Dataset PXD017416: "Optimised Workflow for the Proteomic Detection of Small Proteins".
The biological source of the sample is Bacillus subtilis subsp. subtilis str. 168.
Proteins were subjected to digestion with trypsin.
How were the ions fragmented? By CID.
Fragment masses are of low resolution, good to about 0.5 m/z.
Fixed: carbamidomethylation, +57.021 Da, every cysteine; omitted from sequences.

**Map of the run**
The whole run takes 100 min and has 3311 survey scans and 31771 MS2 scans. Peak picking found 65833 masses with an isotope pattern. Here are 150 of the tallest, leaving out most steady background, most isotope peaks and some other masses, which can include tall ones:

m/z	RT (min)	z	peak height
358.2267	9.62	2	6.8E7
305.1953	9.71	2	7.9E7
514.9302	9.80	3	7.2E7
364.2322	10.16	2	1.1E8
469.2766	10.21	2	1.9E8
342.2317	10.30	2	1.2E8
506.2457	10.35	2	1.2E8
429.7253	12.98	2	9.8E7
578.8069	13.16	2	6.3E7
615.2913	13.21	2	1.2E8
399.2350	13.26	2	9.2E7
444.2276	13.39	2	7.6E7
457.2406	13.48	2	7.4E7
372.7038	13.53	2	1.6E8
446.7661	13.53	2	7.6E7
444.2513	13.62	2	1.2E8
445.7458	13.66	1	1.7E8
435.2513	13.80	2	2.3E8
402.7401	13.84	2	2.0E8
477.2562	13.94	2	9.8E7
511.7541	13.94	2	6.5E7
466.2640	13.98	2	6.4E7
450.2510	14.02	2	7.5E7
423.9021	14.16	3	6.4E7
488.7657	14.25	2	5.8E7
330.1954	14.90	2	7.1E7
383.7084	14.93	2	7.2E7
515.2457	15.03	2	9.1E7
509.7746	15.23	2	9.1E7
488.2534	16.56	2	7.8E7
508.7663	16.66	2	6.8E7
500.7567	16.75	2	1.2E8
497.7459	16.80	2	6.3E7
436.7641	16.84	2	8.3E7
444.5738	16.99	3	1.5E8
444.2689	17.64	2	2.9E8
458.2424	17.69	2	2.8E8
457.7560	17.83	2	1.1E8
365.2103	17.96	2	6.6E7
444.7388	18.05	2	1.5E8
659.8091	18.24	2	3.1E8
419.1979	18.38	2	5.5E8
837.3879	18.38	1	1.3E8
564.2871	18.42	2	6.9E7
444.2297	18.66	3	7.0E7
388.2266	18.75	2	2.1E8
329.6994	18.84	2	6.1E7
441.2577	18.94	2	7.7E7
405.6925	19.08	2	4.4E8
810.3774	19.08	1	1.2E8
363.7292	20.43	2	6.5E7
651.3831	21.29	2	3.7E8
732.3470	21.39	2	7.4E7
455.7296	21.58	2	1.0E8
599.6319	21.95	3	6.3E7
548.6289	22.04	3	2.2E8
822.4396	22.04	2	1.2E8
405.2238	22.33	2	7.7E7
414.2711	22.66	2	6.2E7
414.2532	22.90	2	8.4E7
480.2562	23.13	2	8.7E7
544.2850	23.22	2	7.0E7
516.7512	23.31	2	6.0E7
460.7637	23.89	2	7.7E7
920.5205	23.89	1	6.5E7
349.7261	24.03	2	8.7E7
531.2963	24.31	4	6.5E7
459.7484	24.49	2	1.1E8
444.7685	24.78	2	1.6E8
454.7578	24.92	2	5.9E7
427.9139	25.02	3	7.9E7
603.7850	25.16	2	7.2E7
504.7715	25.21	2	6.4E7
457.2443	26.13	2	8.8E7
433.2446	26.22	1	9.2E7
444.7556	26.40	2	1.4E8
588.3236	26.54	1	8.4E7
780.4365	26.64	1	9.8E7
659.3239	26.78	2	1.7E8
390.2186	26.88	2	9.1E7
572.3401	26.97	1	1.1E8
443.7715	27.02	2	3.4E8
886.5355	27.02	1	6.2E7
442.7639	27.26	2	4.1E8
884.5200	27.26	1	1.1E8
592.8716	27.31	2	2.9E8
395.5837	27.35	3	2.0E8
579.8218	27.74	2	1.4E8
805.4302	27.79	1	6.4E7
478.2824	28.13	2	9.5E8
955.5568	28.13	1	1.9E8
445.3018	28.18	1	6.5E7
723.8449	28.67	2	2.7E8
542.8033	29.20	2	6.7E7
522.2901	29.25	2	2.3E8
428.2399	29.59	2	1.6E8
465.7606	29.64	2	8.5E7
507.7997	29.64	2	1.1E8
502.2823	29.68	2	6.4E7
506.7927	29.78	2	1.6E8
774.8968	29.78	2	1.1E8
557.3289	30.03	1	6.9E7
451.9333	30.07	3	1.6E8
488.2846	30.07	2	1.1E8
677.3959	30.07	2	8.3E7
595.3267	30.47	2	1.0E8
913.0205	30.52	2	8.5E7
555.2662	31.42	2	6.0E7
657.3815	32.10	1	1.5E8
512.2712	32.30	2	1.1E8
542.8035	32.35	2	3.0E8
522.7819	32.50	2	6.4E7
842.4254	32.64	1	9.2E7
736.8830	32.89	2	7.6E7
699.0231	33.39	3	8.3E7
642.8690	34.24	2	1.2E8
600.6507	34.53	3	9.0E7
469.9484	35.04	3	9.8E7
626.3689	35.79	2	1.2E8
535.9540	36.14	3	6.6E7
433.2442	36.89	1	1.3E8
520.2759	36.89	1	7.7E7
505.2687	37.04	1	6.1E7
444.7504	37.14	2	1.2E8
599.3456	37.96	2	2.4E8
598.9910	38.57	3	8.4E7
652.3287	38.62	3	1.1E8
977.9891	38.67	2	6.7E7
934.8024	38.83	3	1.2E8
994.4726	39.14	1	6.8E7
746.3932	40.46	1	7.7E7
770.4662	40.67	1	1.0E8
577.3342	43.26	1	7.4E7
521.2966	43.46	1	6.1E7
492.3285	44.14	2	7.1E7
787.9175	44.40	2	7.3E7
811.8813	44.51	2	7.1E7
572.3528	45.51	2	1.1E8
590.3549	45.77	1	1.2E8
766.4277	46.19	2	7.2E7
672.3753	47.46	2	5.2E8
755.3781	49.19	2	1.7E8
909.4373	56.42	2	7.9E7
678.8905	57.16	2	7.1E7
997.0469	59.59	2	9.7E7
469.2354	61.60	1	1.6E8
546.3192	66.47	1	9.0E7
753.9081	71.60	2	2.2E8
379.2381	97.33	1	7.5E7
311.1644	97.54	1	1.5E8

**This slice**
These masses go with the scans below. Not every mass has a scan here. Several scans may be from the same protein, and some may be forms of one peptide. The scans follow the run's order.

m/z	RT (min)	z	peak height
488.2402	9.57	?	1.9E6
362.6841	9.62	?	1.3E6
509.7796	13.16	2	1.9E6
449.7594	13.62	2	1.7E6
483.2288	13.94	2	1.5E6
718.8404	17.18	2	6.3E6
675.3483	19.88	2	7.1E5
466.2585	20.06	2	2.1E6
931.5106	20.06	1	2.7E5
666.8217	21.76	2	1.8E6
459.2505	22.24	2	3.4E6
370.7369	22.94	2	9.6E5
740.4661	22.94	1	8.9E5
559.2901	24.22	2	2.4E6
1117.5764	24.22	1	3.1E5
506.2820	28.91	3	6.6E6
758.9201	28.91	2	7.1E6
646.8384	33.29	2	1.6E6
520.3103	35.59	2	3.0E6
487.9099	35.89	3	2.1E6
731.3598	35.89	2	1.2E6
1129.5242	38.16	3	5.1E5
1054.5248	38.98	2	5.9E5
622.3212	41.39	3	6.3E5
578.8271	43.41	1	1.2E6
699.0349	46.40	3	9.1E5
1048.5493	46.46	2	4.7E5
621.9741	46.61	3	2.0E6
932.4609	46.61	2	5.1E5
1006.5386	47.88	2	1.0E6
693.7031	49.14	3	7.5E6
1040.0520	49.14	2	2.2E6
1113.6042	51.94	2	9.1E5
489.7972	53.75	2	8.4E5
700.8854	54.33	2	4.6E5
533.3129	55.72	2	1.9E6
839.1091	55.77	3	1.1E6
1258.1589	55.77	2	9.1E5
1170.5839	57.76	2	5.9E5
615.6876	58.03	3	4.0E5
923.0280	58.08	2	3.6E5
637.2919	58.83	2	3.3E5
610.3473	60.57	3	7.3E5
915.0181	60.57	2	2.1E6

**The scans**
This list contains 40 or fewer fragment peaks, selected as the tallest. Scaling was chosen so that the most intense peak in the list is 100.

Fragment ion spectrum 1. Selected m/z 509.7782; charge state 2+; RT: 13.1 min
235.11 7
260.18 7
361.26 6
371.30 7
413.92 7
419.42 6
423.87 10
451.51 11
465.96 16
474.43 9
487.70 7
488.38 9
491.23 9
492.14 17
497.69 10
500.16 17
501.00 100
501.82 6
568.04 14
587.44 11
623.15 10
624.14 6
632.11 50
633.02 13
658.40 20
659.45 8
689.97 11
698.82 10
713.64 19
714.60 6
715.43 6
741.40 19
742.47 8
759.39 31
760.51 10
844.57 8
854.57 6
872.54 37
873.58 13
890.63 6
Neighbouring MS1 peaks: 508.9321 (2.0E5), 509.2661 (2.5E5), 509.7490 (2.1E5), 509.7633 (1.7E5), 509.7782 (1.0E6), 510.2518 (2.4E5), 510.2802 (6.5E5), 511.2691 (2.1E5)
Peak labels:
260.18  y2
361.26  y3
488.38  b4
501.00  prec-H2O++
587.44  b5
658.40  b6
659.45  b6 isotope
741.40  b7-H2O
742.47  b7-H2O isotope
759.39  b7
760.51  b7 isotope
844.57  y8-H2O or a8
854.57  b8-H2O
872.54  b8
873.58  b8 isotope
ID: RDESVATLK
Probability correct: 0.99
Other possibilities: nothing close

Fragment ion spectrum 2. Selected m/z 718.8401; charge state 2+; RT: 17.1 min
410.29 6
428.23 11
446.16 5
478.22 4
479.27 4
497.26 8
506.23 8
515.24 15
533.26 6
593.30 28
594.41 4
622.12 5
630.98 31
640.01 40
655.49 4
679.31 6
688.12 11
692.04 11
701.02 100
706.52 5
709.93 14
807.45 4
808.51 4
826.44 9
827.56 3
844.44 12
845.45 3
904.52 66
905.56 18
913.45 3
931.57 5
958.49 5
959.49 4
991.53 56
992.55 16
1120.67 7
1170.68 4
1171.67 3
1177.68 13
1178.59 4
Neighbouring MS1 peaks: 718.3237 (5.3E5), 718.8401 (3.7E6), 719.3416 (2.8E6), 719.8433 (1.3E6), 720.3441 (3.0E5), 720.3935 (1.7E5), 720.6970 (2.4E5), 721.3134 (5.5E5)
Peak labels:
428.23  b5-H2O
446.16  b5
506.23  y4
515.24  b6-H2O
533.26  b6
593.30  y5
594.41  y5 isotope
630.98  y12-H2O++
640.01  y12++
706.52  y6
709.93  prec-H2O++
807.45  y7
826.44  b9-H2O
827.56  b9-H2O isotope
844.44  b9
845.45  b9 isotope
904.52  y8
905.56  y8 isotope
913.45  b10-H2O
931.57  b10
991.53  y9
992.55  y9 isotope
1120.67  y10
1177.68  y11
1178.59  y11 isotope
ID: GTTGESPTLSTEEK
Probability correct: 0.99
Other possibilities: nothing close

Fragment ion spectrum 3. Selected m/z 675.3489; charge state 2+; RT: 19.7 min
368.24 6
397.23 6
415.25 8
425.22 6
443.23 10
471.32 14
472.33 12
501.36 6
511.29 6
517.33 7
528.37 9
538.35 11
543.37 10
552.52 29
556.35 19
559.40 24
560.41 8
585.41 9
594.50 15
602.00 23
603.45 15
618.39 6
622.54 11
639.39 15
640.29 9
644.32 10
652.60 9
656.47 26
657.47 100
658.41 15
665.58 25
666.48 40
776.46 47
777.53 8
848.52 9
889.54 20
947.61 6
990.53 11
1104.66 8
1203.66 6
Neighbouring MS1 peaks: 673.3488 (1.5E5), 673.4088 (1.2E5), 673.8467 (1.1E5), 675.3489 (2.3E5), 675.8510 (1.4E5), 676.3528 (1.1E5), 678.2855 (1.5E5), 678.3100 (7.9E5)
Peak labels:
443.23  b6-H2O
517.33  y5
556.35  b7-H2O
594.50  y13-H2O++
603.45  y13++
618.39  y6
657.47  b8-H2O or y7-H2O
666.48  prec-H2O++
776.46  y8
777.53  y8 isotope
889.54  y9
990.53  y10
1104.66  y12
1203.66  b14
ID: SGTGGTITGTGEALK
Probability correct: 0.99
Other possibilities: nothing close

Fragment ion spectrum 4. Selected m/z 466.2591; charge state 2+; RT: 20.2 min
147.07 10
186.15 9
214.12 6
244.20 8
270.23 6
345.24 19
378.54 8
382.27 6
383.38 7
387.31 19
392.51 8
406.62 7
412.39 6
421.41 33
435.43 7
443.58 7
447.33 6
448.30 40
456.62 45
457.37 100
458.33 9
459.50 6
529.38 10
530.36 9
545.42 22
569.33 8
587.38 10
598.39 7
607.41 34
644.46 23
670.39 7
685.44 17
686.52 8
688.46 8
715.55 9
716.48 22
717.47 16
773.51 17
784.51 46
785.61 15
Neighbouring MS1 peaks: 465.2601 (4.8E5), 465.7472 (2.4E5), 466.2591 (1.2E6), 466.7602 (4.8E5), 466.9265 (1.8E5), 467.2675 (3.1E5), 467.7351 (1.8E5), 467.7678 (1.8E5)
Peak labels:
147.07  y1
244.20  y2
270.23  b3-H2O
345.24  y3
387.31  b4 or y7++
457.37  prec-H2O++
458.33  y4
545.42  y5
569.33  b6-H2O
587.38  b6
644.46  y6
670.39  b7-H2O
688.46  b7
773.51  y7
ID: GTEVSLTPK
Probability correct: 0.99
Other possibilities: nothing close

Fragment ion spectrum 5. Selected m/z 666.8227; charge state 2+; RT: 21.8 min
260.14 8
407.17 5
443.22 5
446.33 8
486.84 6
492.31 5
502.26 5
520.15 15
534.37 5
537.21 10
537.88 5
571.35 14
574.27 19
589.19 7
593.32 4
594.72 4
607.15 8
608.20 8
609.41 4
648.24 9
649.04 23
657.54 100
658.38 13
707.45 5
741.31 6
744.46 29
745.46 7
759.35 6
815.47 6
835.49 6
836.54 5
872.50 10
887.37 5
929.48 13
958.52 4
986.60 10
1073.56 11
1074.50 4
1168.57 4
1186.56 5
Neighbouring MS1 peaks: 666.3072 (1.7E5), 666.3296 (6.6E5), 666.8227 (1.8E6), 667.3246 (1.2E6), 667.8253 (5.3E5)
Peak labels:
260.14  b3 or y2
443.22  b6-H2O
446.33  y4
537.21  y12++
571.35  b8-H2O
574.27  y5
589.19  b8
594.72  y13++
657.54  prec-H2O++
741.31  b10-H2O
744.46  y7
745.46  y7 isotope
759.35  b10
815.47  y8
872.50  y9
887.37  b11
929.48  y10
958.52  b12
986.60  y11
1073.56  y12
1074.50  y12 isotope
1168.57  b14-H2O
1186.56  b14
ID: GSDSGGGAGIQADIK
Probability correct: 0.99
Other possibilities: nothing close

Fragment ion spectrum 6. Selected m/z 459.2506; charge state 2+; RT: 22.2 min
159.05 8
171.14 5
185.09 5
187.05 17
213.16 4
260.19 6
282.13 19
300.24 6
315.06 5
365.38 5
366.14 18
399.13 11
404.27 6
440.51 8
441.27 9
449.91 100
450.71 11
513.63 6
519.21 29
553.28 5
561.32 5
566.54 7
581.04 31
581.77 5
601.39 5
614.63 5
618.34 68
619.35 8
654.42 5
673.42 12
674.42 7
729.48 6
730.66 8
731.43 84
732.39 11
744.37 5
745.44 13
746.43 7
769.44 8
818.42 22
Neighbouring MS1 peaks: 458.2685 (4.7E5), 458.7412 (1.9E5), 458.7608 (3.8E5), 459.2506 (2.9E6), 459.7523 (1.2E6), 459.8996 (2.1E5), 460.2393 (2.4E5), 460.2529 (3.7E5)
Peak labels:
159.05  a2
187.05  b2
260.19  y5++
282.13  b3-H2O
300.24  b3
315.06  y3-H2O
366.14  y7++
399.13  b4
404.27  y4
449.91  prec-H2O++
519.21  y5
618.34  y6
619.35  y6 isotope
731.43  y7
732.39  y7 isotope
818.42  y8
ID: VSIVDAEGK
Probability correct: 0.99
Other possibilities: nothing close

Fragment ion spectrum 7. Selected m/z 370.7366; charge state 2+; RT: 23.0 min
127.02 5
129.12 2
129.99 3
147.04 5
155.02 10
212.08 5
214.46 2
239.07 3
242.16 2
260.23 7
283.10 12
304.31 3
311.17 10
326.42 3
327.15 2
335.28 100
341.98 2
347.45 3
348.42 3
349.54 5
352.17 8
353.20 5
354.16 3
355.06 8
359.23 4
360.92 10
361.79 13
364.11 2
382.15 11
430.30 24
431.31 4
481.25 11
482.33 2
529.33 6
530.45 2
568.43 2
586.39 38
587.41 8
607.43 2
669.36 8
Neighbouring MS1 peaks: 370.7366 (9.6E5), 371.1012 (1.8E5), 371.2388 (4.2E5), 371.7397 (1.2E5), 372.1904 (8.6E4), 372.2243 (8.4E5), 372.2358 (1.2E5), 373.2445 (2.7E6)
Peak labels:
129.12  y1-H2O
129.99  y1-NH3
147.04  y1
212.08  b2
242.16  y2-H2O
260.23  y2
283.10  a3
311.17  b3
361.79  prec-H2O++
430.30  y4
431.31  y4 isotope
481.25  b5
482.33  b5 isotope
529.33  y5
530.45  y5 isotope
ID: PNVVAIK
Probability correct: 0.85
Other possibilities: PNVAVIK, probability 0.05

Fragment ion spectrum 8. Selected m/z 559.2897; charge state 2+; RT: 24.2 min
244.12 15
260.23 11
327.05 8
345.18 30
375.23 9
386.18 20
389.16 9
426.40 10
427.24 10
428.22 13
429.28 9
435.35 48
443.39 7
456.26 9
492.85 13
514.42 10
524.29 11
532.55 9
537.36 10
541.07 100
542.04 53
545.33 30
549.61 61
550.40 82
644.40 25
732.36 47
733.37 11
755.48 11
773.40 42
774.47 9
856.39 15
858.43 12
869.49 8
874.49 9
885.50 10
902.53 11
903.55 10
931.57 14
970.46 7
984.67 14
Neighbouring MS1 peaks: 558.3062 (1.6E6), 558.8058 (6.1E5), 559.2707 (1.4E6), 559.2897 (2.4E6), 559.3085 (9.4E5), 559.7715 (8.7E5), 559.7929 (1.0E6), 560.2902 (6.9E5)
Compared with scan 4, this peptide measures about 186.06 Da heavier. Shared peaks include that scan's y5, y6 and y7.
Peak labels:
244.12  b3 or y2
327.05  b4-H2O
345.18  b4 or y3
456.26  b5-H2O
545.33  y5
550.40  prec-H2O++
644.40  y6
773.40  y7
774.47  y7 isotope
856.39  b9-H2O
874.49  y8
931.57  y9
ID: ADGTEVSLTPK
Probability correct: 0.99
Other possibilities: nothing close

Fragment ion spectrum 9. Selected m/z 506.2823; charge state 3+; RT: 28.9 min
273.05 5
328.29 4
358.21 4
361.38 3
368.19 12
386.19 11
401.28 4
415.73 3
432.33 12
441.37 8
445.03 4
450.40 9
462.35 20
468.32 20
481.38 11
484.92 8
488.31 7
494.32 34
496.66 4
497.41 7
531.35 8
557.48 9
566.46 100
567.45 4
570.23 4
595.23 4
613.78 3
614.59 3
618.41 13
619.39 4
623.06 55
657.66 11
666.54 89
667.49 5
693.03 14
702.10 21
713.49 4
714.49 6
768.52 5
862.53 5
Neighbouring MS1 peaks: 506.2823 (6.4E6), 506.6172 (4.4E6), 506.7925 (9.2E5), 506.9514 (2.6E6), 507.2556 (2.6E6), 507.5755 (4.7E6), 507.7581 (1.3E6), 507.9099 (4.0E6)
Peak labels:
273.05  b4
328.29  b7++
358.21  a5
361.38  y3
368.19  b5-H2O
386.19  b5
432.33  y4
441.37  b9-H2O++
450.40  b9++
468.32  y13+++
481.38  b6-H2O or y14-H2O+++
531.35  y5
557.48  y10-H2O++
566.46  y10++
618.41  y6
619.39  y6 isotope
623.06  y11++
666.54  y12++
693.03  y13-H2O++
702.10  y13++
862.53  y8
ID: GGASLLRDESVATLK
Probability correct: 0.99
Other possibilities: nothing close

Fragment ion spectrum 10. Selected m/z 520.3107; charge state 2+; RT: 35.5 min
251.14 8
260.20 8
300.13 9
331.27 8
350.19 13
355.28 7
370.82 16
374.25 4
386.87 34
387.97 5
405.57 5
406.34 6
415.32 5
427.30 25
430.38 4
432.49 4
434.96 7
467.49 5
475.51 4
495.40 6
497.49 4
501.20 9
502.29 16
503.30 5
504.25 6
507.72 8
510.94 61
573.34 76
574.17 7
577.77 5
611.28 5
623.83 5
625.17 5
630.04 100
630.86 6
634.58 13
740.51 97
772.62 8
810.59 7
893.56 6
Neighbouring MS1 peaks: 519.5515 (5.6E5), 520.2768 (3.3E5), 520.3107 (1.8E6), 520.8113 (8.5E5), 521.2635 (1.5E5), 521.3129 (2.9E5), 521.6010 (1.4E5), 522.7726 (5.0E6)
Peak labels:
260.20  y2
300.13  b3
331.27  y3
370.82  y7++
427.30  y8++
430.38  y4
510.94  prec-H2O++
740.51  y7
893.56  b9
ID: ADIPNVVAIK
Probability correct: 0.99
Other possibilities: nothing close

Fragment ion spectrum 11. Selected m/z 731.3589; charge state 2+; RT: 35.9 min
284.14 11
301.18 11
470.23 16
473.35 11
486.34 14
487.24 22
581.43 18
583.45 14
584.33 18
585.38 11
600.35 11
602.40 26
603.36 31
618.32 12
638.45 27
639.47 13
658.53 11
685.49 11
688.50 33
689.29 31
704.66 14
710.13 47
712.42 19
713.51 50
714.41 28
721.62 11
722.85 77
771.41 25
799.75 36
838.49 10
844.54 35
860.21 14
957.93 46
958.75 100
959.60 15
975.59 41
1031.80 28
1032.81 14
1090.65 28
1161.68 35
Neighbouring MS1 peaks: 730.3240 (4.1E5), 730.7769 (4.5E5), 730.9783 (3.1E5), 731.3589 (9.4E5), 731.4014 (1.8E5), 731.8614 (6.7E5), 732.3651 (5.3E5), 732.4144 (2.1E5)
Peak labels:
284.14  b2-NH3
301.18  b2
470.23  b4-NH3
473.35  y4
487.24  b4
581.43  y10++
584.33  y5-H2O
600.35  b5-H2O
602.40  y5
618.32  b5
638.45  y11++
658.53  b11++
722.85  prec-H2O++
844.54  y7
975.59  y8
1090.65  y9
1161.68  y10
ID: WNADMIEEVARK
Probability correct: 0.99
Other possibilities: nothing close

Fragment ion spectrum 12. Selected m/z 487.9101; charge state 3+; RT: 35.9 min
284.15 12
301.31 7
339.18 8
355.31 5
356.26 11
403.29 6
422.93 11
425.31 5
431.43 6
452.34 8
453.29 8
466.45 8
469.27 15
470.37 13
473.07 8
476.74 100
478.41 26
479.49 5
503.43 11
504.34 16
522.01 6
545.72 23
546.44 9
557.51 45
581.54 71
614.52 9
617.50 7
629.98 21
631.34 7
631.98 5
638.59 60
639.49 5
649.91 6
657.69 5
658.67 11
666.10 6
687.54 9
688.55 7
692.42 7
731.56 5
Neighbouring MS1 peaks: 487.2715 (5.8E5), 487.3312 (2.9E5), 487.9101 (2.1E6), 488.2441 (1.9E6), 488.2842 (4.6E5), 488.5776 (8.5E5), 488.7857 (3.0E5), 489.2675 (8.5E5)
The same neutral mass as scan 11, at another charge and at about the same time. Recurring here: scan 11's b2, b11++, y10++ and y11++.
Peak labels:
284.15  b2-NH3
301.31  b2
356.26  y3-H2O
422.93  y7++
469.27  b4-H2O
545.72  y9++
581.54  y10++
638.59  y11++
658.67  b11++
ID: WNADMIEEVARK
Probability correct: 0.99
Other possibilities: nothing close

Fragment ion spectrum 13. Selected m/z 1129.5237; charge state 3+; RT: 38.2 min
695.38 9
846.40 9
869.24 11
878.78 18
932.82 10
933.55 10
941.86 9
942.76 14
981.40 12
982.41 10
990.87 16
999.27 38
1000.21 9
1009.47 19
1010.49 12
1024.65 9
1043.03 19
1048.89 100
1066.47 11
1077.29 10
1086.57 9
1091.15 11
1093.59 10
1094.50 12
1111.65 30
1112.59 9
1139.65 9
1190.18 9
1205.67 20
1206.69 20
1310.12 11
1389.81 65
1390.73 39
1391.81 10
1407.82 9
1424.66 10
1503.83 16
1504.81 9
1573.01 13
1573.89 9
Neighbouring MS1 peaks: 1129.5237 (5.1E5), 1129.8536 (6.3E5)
Peak labels:
846.40  y6
990.87  y16++ or b18-NH3++
999.27  b18++
1009.47  y7
1010.49  y7 isotope
1048.89  y27+++
1086.57  y28+++
1091.15  b20++
1139.65  b10 or b21++
1205.67  y9
1206.69  y9 isotope
1389.81  y11
1390.73  y11 isotope
1407.82  b25-H2O++
1503.83  y12
1504.81  y12 isotope
ID: ELPAQTQSRQPGIESEMNPSPVYEYEDYK picked at isotope +1
Probability correct: 0.55
Other possibilities: ELPAQTQSRQPGIESEMN[+0.9840]PSPVYEYEDYK, probability 0.20; ELPAQTQSRQ[+0.9840]PGIESEMNPSPVYEYEDYK, probability 0.05

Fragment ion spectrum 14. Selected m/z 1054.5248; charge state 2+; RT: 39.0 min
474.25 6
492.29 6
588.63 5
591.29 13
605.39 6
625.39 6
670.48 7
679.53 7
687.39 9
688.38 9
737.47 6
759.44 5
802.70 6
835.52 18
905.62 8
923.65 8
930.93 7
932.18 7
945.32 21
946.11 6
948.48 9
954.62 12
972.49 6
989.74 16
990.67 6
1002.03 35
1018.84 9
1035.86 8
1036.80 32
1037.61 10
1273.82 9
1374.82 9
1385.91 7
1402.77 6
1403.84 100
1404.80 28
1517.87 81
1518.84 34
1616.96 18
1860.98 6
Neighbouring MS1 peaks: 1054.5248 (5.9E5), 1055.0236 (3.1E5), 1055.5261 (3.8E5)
Peak labels:
474.25  b4-H2O
492.29  b4
591.29  b5
605.39  y5
687.39  b6-H2O
688.38  b6-NH3
759.44  y13++
802.70  b7
835.52  y7
948.48  y8
954.62  y16++
1002.03  y17-H2O++
1273.82  b11
1374.82  b12
1385.91  y12-H2O
1403.84  y12
1404.80  y12 isotope
1517.87  y13
1518.84  y13 isotope
1616.96  y14
1860.98  b16
ID: SLQYVNPEQTLTEEEVTK
Probability correct: 0.99
Other possibilities: nothing close

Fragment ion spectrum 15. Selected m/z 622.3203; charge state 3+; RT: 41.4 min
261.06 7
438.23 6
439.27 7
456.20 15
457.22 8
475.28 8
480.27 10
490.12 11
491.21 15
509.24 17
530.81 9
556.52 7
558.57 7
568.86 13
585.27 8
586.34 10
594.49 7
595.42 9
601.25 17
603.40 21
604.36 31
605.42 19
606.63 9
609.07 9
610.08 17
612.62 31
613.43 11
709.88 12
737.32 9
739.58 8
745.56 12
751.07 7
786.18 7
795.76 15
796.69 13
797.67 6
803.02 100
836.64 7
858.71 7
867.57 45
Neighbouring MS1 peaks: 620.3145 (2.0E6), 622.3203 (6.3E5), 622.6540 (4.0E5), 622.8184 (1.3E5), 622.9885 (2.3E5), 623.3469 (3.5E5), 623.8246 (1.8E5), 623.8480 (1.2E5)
Peak labels:
261.06  b2
475.28  y8++
480.27  y4
530.81  y9-H2O++
709.88  y13++
737.32  y6
745.56  y14++
803.02  y15++
836.64  y7
867.57  y16++
ID: MEDAGLGIELVEQPVHK
Probability correct: 0.98
Other possibilities: nothing close

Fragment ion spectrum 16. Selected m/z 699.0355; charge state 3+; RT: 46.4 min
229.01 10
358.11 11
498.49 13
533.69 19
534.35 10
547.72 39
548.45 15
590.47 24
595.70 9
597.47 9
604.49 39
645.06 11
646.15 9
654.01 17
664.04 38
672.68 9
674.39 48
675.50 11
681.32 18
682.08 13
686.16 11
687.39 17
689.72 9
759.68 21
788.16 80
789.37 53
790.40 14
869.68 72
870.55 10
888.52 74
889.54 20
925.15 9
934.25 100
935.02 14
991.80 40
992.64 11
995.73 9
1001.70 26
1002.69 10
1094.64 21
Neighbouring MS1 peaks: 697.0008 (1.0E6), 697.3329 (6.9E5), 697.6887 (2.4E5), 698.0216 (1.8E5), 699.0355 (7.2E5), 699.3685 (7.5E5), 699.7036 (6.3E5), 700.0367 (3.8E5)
Peak labels:
229.01  b2
358.11  b3
498.49  b8++
547.72  b9++
604.49  b10++
645.06  b11-H2O++
654.01  b11++
674.39  y6
675.50  y6 isotope
686.16  y12++
759.68  y13++
788.16  y14++
869.68  y15++
888.52  y8
889.54  y8 isotope
925.15  y16-H2O++
934.25  y16++
991.80  y17++
1001.70  y9
1002.69  y9 isotope
1094.64  b9
ID: IDEYGFNRVIVDPVM[+15.9949]IAK
Probability correct: 0.99
Other possibilities: nothing close

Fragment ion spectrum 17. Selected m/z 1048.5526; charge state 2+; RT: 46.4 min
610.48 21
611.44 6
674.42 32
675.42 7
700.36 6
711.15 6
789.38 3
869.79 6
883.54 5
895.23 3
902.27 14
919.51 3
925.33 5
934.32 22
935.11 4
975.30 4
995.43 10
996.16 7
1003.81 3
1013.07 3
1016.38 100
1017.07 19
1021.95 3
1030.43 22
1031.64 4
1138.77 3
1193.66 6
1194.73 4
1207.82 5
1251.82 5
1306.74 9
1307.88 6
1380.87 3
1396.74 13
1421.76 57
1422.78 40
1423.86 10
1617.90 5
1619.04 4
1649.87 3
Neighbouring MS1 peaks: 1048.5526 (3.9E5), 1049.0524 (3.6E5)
Peak labels:
674.42  y6
675.42  y6 isotope
789.38  y7
934.32  y16++
995.43  b8
1207.82  b10
1306.74  b11
1307.88  b11 isotope
1421.76  b12
1422.78  b12 isotope
1617.90  b14
1619.04  b14 isotope
ID: IDEYGFNRVIVDPVM[+15.9949]IAK picked at isotope +1
Probability correct: 0.90
Other possibilities: nothing close

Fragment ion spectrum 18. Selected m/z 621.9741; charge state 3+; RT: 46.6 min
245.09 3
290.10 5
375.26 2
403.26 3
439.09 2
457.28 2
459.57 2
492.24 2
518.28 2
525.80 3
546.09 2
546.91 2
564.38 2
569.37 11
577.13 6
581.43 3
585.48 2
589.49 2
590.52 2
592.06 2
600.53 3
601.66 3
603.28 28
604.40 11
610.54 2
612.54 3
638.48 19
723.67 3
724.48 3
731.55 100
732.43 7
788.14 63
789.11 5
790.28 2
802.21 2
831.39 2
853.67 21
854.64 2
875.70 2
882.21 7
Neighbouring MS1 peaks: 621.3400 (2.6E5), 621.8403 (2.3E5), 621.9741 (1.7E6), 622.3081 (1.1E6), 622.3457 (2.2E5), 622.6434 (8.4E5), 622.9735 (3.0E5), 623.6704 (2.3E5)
Against scan 12, this peptide measures about 402.19 Da heavier. The peaks in common include scan 12's y9++, y10++ and y11++.
Peak labels:
290.10  b3
403.26  b4
546.09  y9++
569.37  y14+++
581.43  y10++
638.48  y11++
731.55  y6 or y12++
788.14  y13++
853.67  y14++
882.21  y15++
ID: TGMLWNADMIEEVARK
Probability correct: 0.99
Other possibilities: nothing close

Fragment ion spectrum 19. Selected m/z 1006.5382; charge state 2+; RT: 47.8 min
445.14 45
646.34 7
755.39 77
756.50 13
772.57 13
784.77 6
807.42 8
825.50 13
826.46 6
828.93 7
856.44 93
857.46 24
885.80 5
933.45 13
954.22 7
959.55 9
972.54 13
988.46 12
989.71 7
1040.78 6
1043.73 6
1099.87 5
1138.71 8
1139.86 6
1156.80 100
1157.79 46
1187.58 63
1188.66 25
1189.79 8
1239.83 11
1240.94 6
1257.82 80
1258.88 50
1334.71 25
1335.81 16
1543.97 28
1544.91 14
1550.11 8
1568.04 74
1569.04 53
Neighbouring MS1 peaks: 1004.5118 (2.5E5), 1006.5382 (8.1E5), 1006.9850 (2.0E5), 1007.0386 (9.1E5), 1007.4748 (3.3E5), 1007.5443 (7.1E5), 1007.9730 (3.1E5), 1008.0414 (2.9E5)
Peak labels:
445.14  y4
755.39  y7
756.50  y7 isotope
772.57  y14++
784.77  b14++
828.93  y15++
856.44  y8
857.46  y8 isotope
885.80  y16++
972.54  b8
1040.78  y10
1043.73  b9
1138.71  b10-H2O
1139.86  b10-H2O isotope
1156.80  b10
1157.79  b10 isotope
1239.83  b11-H2O
1240.94  b11-H2O isotope
1257.82  b11
1258.88  b11 isotope
1543.97  y14
1544.91  y14 isotope
1550.11  b14-H2O
1568.04  b14
1569.04  b14 isotope
ID: ELLIPRSYAITPNVPEAE
Probability correct: 0.99
Other possibilities: nothing close

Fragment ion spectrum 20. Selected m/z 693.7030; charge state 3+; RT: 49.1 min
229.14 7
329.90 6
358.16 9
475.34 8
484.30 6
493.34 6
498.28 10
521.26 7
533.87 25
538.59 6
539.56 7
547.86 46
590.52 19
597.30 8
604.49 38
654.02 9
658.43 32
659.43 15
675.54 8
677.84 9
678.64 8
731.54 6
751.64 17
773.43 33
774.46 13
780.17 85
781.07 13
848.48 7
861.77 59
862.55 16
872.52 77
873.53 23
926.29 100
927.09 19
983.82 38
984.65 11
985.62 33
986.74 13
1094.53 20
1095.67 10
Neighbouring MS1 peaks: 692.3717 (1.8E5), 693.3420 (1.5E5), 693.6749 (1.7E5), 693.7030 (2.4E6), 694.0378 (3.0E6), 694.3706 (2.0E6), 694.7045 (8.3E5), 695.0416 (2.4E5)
Against scan 16, the neutral mass is about 16.00 Da lighter. The peaks in common include that scan's b2, b3, b8++, b9, b9++, b10++ and b11++. Moved by the same mass, divided by the ion's charge: scan 16's y6 to 658.43, y8 to 872.52, y9 to 985.62, y12++ to 677.84, y13++ to 751.64.
Peak labels:
229.14  b2
329.90  y6++
358.16  b3
484.30  y9-H2O++
498.28  b8++
521.26  b4
533.87  y10-H2O++
547.86  b9++
604.49  b10++
654.02  b11++
658.43  y6
659.43  y6 isotope
677.84  y12++
751.64  y13++
773.43  y7
774.46  y7 isotope
780.17  y14++
861.77  y15++
872.52  y8
873.53  y8 isotope
926.29  y16++
983.82  y17++
985.62  y9
986.74  y9 isotope
1094.53  b9
1095.67  b9 isotope
ID: IDEYGFNRVIVDPVMIAK
Probability correct: 0.99
Other possibilities: nothing close

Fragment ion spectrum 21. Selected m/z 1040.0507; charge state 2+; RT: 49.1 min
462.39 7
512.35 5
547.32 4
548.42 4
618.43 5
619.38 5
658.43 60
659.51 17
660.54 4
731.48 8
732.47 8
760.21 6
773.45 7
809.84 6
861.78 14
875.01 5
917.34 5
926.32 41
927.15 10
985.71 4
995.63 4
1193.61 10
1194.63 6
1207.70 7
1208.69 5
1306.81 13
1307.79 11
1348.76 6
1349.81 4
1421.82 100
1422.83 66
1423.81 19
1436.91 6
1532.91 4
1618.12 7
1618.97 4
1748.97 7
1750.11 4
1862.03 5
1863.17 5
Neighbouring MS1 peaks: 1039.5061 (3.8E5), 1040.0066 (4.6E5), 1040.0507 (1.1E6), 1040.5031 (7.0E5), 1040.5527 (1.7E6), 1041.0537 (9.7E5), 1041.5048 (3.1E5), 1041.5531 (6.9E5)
Same neutral mass as scan 20, at another charge and at about the same time. Shared peaks include scan 20's y6, y7, y9, y15++ and y16++.
Peak labels:
462.39  y4
658.43  y6
659.51  y6 isotope
773.45  y7
861.78  y15++
875.01  b15++
926.32  y16++
985.71  y9
995.63  b8
1207.70  b10
1208.69  b10 isotope
1306.81  b11
1307.79  b11 isotope
1421.82  b12
1422.83  b12 isotope
1618.12  b14
1618.97  b14 isotope
1748.97  b15
1750.11  b15 isotope
1862.03  b16
1863.17  b16 isotope
ID: IDEYGFNRVIVDPVMIAK
Probability correct: 0.99
Other possibilities: nothing close

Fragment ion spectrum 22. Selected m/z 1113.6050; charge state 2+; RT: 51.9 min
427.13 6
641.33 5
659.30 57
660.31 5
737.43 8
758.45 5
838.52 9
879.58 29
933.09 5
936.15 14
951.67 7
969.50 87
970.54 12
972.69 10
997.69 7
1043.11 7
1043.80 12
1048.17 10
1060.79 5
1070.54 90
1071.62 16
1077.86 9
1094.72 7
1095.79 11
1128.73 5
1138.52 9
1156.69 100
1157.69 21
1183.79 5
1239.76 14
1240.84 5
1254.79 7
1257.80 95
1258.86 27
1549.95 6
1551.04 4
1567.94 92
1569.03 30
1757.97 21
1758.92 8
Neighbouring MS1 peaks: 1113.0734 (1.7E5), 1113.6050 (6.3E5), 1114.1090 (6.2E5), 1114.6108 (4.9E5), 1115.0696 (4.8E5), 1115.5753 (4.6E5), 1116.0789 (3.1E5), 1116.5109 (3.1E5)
Against scan 19, the neutral mass is about 214.13 Da heavier. Recurring here: scan 19's b8, b9, b10, b11 and b14. Moved by the same mass: scan 19's y4 to 659.30 (y6 here), y7 to 969.50 (y9 here), y8 to 1070.54 (y10 here), y10 to 1254.79 (y12 here), y14 to 1757.97 (y16 here).
Peak labels:
641.33  y6-H2O
659.30  y6
660.31  y6 isotope
758.45  y7
879.58  y16++
933.09  b17++
936.15  y17++
951.67  y9-H2O
969.50  y9
970.54  y9 isotope
972.69  b8
997.69  b18++
1043.80  b9
1048.17  b19++
1070.54  y10
1071.62  y10 isotope
1128.73  a10
1156.69  b10
1157.69  b10 isotope
1183.79  y11
1239.76  b11-H2O
1254.79  y12
1257.80  b11
1258.86  b11 isotope
1549.95  b14-H2O
1567.94  b14
1569.03  b14 isotope
1757.97  y16
1758.92  y16 isotope
ID: ELLIPRSYAITPNVPEAETL
Probability correct: 0.99
Other possibilities: nothing close

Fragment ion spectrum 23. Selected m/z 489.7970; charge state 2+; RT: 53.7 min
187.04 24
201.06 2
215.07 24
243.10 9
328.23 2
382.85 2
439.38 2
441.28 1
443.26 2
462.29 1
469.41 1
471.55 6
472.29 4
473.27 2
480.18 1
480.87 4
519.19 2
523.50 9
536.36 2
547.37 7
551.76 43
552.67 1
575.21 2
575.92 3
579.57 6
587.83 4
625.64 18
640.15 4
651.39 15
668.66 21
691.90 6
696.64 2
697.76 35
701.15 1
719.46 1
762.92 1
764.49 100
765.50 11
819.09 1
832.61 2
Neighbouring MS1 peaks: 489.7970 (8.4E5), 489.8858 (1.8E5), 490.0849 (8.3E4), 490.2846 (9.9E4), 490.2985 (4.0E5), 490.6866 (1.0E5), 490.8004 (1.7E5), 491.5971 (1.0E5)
Peak labels:
187.04  a2
215.07  b2
243.10  y2-NH3
328.23  b3
439.38  y7++
443.26  b4
480.87  prec-H2O++
536.36  y4
651.39  y5
719.46  b6
764.49  y6
765.50  y6 isotope
ID: TLIDYLLK
Probability correct: 0.99
Other possibilities: nothing close

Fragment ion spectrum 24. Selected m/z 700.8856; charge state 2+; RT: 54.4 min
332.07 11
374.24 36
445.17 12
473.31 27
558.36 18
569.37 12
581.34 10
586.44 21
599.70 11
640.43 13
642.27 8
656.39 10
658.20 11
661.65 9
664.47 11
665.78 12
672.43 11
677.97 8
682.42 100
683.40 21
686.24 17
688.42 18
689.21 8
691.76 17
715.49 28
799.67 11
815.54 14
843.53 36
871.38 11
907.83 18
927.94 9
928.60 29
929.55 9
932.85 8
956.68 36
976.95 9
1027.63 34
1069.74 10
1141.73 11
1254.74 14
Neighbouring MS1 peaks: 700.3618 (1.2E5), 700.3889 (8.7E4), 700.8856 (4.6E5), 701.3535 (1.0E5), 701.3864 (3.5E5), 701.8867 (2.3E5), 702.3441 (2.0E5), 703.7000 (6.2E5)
Peak labels:
332.07  b3
374.24  y3
445.17  b4
473.31  y4
558.36  b5
569.37  y5-NH3
586.44  y5
686.24  b6
691.76  prec-H2O++
715.49  y6
815.54  b7
843.53  y7
928.60  b8
929.55  b8 isotope
956.68  y8
1027.63  b9
1069.74  y9
1141.73  b10
1254.74  b11
ID: SDEILQELVNLK
Probability correct: 0.99
Other possibilities: nothing close

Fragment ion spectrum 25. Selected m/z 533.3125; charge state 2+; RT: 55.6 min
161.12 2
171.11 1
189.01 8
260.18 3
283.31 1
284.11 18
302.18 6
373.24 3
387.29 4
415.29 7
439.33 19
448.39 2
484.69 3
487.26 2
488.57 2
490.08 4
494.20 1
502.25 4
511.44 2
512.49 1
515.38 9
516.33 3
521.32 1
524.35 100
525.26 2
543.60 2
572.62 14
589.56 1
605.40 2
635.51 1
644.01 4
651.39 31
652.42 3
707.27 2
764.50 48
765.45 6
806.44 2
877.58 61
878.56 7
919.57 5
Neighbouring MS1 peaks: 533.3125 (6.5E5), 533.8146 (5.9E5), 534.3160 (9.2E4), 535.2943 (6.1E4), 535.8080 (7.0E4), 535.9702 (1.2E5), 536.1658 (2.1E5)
Relative to scan 23, this peptide measures about 87.03 Da heavier. Shared peaks include that scan's y5, y6 and y7++. Moved by the same mass: scan 23's b2 to 302.18 (b3 here), b3 to 415.29 (b4 here), b6 to 806.44 (b7 here).
Peak labels:
161.12  a2
171.11  b2-H2O
189.01  b2
260.18  y2
284.11  b3-H2O
302.18  b3
373.24  y3
387.29  a4
415.29  b4
439.33  y7++
490.08  y8++
502.25  a5
524.35  prec-H2O++
651.39  y5
652.42  y5 isotope
764.50  y6
765.45  y6 isotope
806.44  b7
877.58  y7
878.56  y7 isotope
919.57  b8
ID: STLIDYLLK
Probability correct: 0.99
Other possibilities: nothing close

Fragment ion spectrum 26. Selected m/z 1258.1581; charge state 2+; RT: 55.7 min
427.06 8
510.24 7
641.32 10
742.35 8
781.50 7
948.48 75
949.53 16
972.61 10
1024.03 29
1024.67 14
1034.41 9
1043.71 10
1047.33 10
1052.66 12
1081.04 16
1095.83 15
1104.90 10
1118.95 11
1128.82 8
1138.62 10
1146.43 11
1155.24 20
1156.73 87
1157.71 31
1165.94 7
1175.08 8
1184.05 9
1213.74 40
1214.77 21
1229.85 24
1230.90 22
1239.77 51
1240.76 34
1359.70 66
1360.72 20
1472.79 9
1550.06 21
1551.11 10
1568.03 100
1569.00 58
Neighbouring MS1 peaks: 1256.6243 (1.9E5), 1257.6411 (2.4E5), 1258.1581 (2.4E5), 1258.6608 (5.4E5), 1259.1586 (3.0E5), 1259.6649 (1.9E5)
Compared with scan 22, the neutral mass is about 289.11 Da heavier. Recurring here: that scan's b8, b9, b10 and b14. Shifted by that mass, divided by the ion's charge: scan 22's y6 to 948.48 (y9 here), y7 to 1047.33 (y10 here), y10 to 1359.70 (y13 here), y11 to 1472.79 (y14 here), y16++ to 1024.03 (y19++ here).
Peak labels:
781.50  a7
948.48  y9
949.53  y9 isotope
972.61  b8
1024.03  y19++
1043.71  b9
1047.33  y10
1081.04  y20++
1104.90  b20++
1128.82  a10
1138.62  b10-H2O
1155.24  b21++
1156.73  b10
1157.71  b10 isotope
1229.85  a11
1239.77  b11-H2O
1240.76  b11-H2O isotope
1359.70  y13
1360.72  y13 isotope
1472.79  y14
1550.06  b14-H2O
1551.11  b14-H2O isotope
1568.03  b14
1569.00  b14 isotope
ID: ELLIPRSYAITPNVPEAETLTGM
Probability correct: 0.90
Other possibilities: nothing close

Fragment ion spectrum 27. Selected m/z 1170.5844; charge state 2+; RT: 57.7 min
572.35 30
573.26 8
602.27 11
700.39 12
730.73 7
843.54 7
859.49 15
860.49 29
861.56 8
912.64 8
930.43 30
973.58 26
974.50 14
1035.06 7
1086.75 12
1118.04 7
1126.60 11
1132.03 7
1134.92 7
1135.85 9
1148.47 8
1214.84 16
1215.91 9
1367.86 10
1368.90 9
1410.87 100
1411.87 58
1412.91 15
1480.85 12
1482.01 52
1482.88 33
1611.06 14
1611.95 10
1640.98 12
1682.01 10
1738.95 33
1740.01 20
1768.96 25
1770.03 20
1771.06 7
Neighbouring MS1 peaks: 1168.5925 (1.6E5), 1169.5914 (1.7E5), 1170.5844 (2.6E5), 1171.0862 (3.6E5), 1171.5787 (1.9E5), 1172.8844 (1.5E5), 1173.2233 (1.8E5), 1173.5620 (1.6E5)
Peak labels: none made
ID: not identified

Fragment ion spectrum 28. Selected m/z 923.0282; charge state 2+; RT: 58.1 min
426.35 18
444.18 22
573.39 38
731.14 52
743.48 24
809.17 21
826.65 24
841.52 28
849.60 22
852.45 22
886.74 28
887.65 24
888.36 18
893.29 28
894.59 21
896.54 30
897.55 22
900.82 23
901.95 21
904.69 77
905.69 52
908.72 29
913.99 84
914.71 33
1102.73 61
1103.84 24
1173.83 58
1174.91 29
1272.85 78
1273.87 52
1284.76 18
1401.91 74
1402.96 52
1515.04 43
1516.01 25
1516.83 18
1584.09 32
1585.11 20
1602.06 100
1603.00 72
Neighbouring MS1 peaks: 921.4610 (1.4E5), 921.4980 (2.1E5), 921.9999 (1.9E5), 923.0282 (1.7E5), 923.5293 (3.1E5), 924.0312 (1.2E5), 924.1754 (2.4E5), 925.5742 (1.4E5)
Peak labels:
426.35  y4-H2O
573.39  y5
731.14  y13++
743.48  y7
826.65  b8
852.45  y15++
913.99  prec-H2O++
1102.73  b10
1103.84  b10 isotope
1173.83  b11
1174.91  b11 isotope
1272.85  b12
1273.87  b12 isotope
1401.91  b13
1402.96  b13 isotope
1515.04  b14
1516.01  b14 isotope
1584.09  b15-H2O
1585.11  b15-H2O isotope
1602.06  b15
1603.00  b15 isotope
ID: AALEALTRYLAVELSPK
Probability correct: 0.99
Other possibilities: nothing close

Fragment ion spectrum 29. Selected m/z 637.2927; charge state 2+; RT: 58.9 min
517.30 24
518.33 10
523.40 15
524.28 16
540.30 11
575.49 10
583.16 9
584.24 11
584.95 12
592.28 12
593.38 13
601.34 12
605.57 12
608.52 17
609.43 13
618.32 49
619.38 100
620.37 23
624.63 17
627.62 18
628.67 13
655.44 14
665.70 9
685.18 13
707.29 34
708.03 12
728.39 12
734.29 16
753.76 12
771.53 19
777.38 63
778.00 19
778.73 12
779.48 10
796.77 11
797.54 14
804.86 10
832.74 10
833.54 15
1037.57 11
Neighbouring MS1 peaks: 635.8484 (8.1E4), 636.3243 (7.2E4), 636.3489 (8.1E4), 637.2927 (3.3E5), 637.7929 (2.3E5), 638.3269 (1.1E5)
Peak labels:
540.30  y5
601.34  b5-H2O
619.38  b5
620.37  b5 isotope
655.44  y6
734.29  b6
833.54  b7
1037.57  b9
ID: TFQELDVFGMS
Probability correct: 0.60
Other possibilities: nothing close

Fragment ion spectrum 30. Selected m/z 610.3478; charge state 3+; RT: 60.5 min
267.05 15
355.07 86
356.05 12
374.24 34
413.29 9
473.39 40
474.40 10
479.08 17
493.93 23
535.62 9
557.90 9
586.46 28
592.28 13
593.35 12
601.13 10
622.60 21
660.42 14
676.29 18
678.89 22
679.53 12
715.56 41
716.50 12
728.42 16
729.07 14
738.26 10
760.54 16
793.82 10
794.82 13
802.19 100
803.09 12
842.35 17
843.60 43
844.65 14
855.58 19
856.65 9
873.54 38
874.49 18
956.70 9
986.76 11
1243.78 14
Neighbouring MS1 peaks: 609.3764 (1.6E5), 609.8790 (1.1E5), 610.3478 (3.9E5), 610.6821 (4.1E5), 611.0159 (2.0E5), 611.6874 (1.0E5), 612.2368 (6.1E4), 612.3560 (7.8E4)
Relative to scan 24, the neutral mass is about 428.26 Da heavier. Recurring here: scan 24's y3, y4, y5, y6, y7 and y8. Shifted by that mass: scan 24's b3 to 760.54 (b7 here), b4 to 873.54 (b8 here), b5 to 986.76 (b9 here), b7 to 1243.78 (b11 here).
Peak labels:
374.24  y3
473.39  y4
474.40  y4 isotope
479.08  y8++
493.93  b9++
535.62  y9++
557.90  b10++
586.46  y5
622.60  b11++
678.89  b12++
715.56  y6
716.50  y6 isotope
728.42  b13++
760.54  b7
802.19  y14++
842.35  b15++
843.60  y7
844.65  y7 isotope
855.58  b8-H2O
856.65  b8-H2O isotope
873.54  b8
874.49  b8 isotope
956.70  y8
986.76  b9
1243.78  b11
ID: IITTSDEILQELVNLK
Probability correct: 0.99
Other possibilities: nothing close

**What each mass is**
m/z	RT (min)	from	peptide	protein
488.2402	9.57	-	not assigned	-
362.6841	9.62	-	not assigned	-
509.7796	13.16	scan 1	RDESVATLK	thiD
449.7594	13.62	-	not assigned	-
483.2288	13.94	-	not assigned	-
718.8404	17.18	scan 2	GTTGESPTLSTEEK	dapA
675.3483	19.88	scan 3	SGTGGTITGTGEALK	ytkP
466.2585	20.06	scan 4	GTEVSLTPK	resD
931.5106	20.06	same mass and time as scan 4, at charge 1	GTEVSLTPK	resD
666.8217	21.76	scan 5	GSDSGGGAGIQADIK	thiD
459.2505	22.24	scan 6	VSIVDAEGK	flgG
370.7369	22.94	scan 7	PNVVAIK	dapA
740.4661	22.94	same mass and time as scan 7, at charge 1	PNVVAIK	dapA
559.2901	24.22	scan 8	ADGTEVSLTPK	resD
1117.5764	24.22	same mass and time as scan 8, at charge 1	ADGTEVSLTPK	resD
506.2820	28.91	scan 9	GGASLLRDESVATLK	thiD
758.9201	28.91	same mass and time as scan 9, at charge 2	GGASLLRDESVATLK	thiD
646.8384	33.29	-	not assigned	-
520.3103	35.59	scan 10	ADIPNVVAIK	dapA
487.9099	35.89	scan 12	WNADMIEEVARK	thiD
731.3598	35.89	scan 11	WNADMIEEVARK	thiD
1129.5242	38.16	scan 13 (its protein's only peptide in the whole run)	ELPAQTQSRQPGIESEMNPSPVYEYEDYK picked at isotope +1 (uncertain)	ydaD, if the peptide is right (rests on one peptide)
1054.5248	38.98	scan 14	SLQYVNPEQTLTEEEVTK	pheT
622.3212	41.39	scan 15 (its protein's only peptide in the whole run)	MEDAGLGIELVEQPVHK	ykfB (rests on one peptide)
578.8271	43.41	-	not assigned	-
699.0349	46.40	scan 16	IDEYGFNRVIVDPVM[+15.9949]IAK	thiD
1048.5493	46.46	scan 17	IDEYGFNRVIVDPVM[+15.9949]IAK picked at isotope +1	thiD
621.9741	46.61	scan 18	TGMLWNADMIEEVARK	thiD
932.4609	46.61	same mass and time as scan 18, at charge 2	TGMLWNADMIEEVARK	thiD
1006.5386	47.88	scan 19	ELLIPRSYAITPNVPEAE	thiD
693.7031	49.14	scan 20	IDEYGFNRVIVDPVMIAK	thiD
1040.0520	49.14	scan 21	IDEYGFNRVIVDPVMIAK	thiD
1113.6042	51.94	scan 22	ELLIPRSYAITPNVPEAETL	thiD
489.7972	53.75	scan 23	TLIDYLLK	dapA
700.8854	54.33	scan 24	SDEILQELVNLK	flgG
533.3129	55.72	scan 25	STLIDYLLK	dapA
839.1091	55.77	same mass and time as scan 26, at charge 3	ELLIPRSYAITPNVPEAETLTGM	thiD
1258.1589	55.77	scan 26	ELLIPRSYAITPNVPEAETLTGM	thiD
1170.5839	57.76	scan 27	not assigned	-
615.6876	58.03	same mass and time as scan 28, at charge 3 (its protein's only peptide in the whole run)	AALEALTRYLAVELSPK	fabL (rests on one peptide)
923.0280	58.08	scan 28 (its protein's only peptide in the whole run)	AALEALTRYLAVELSPK	fabL (rests on one peptide)
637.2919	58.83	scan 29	TFQELDVFGMS (uncertain)	thiD, if the peptide is right
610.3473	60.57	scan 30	IITTSDEILQELVNLK	flgG
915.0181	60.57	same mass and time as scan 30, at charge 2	IITTSDEILQELVNLK	flgG

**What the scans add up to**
- Scans 1, 5, 9, 11, 12, 16, 17, 18, 19, 20, 21, 22 and 26: 9 peptides of Hydroxymethylpyrimidine/phosphomethylpyrimidine kinase (thiD, O31620). These scans cover residues 11-25 and 78-149 of its 271 residues. Scan 29 may belong here too.
- Scans 2, 7, 10, 23 and 25: 5 peptides of 4-hydroxy-tetrahydrodipicolinate synthase (dapA, Q04796). These scans cover residues 26-34, 44-57 and 154-163 of its 290 residues.
- Scans 4 and 8: 2 peptides of Transcriptional regulatory protein ResD (resD, P35163). These scans cover residues 156-166 of its 240 residues.
- Scans 6, 24 and 30: 3 peptides of Flagellar basal-body rod protein FlgG (flgG, P23446). These scans cover residues 159-167 and 248-263 of its 264 residues.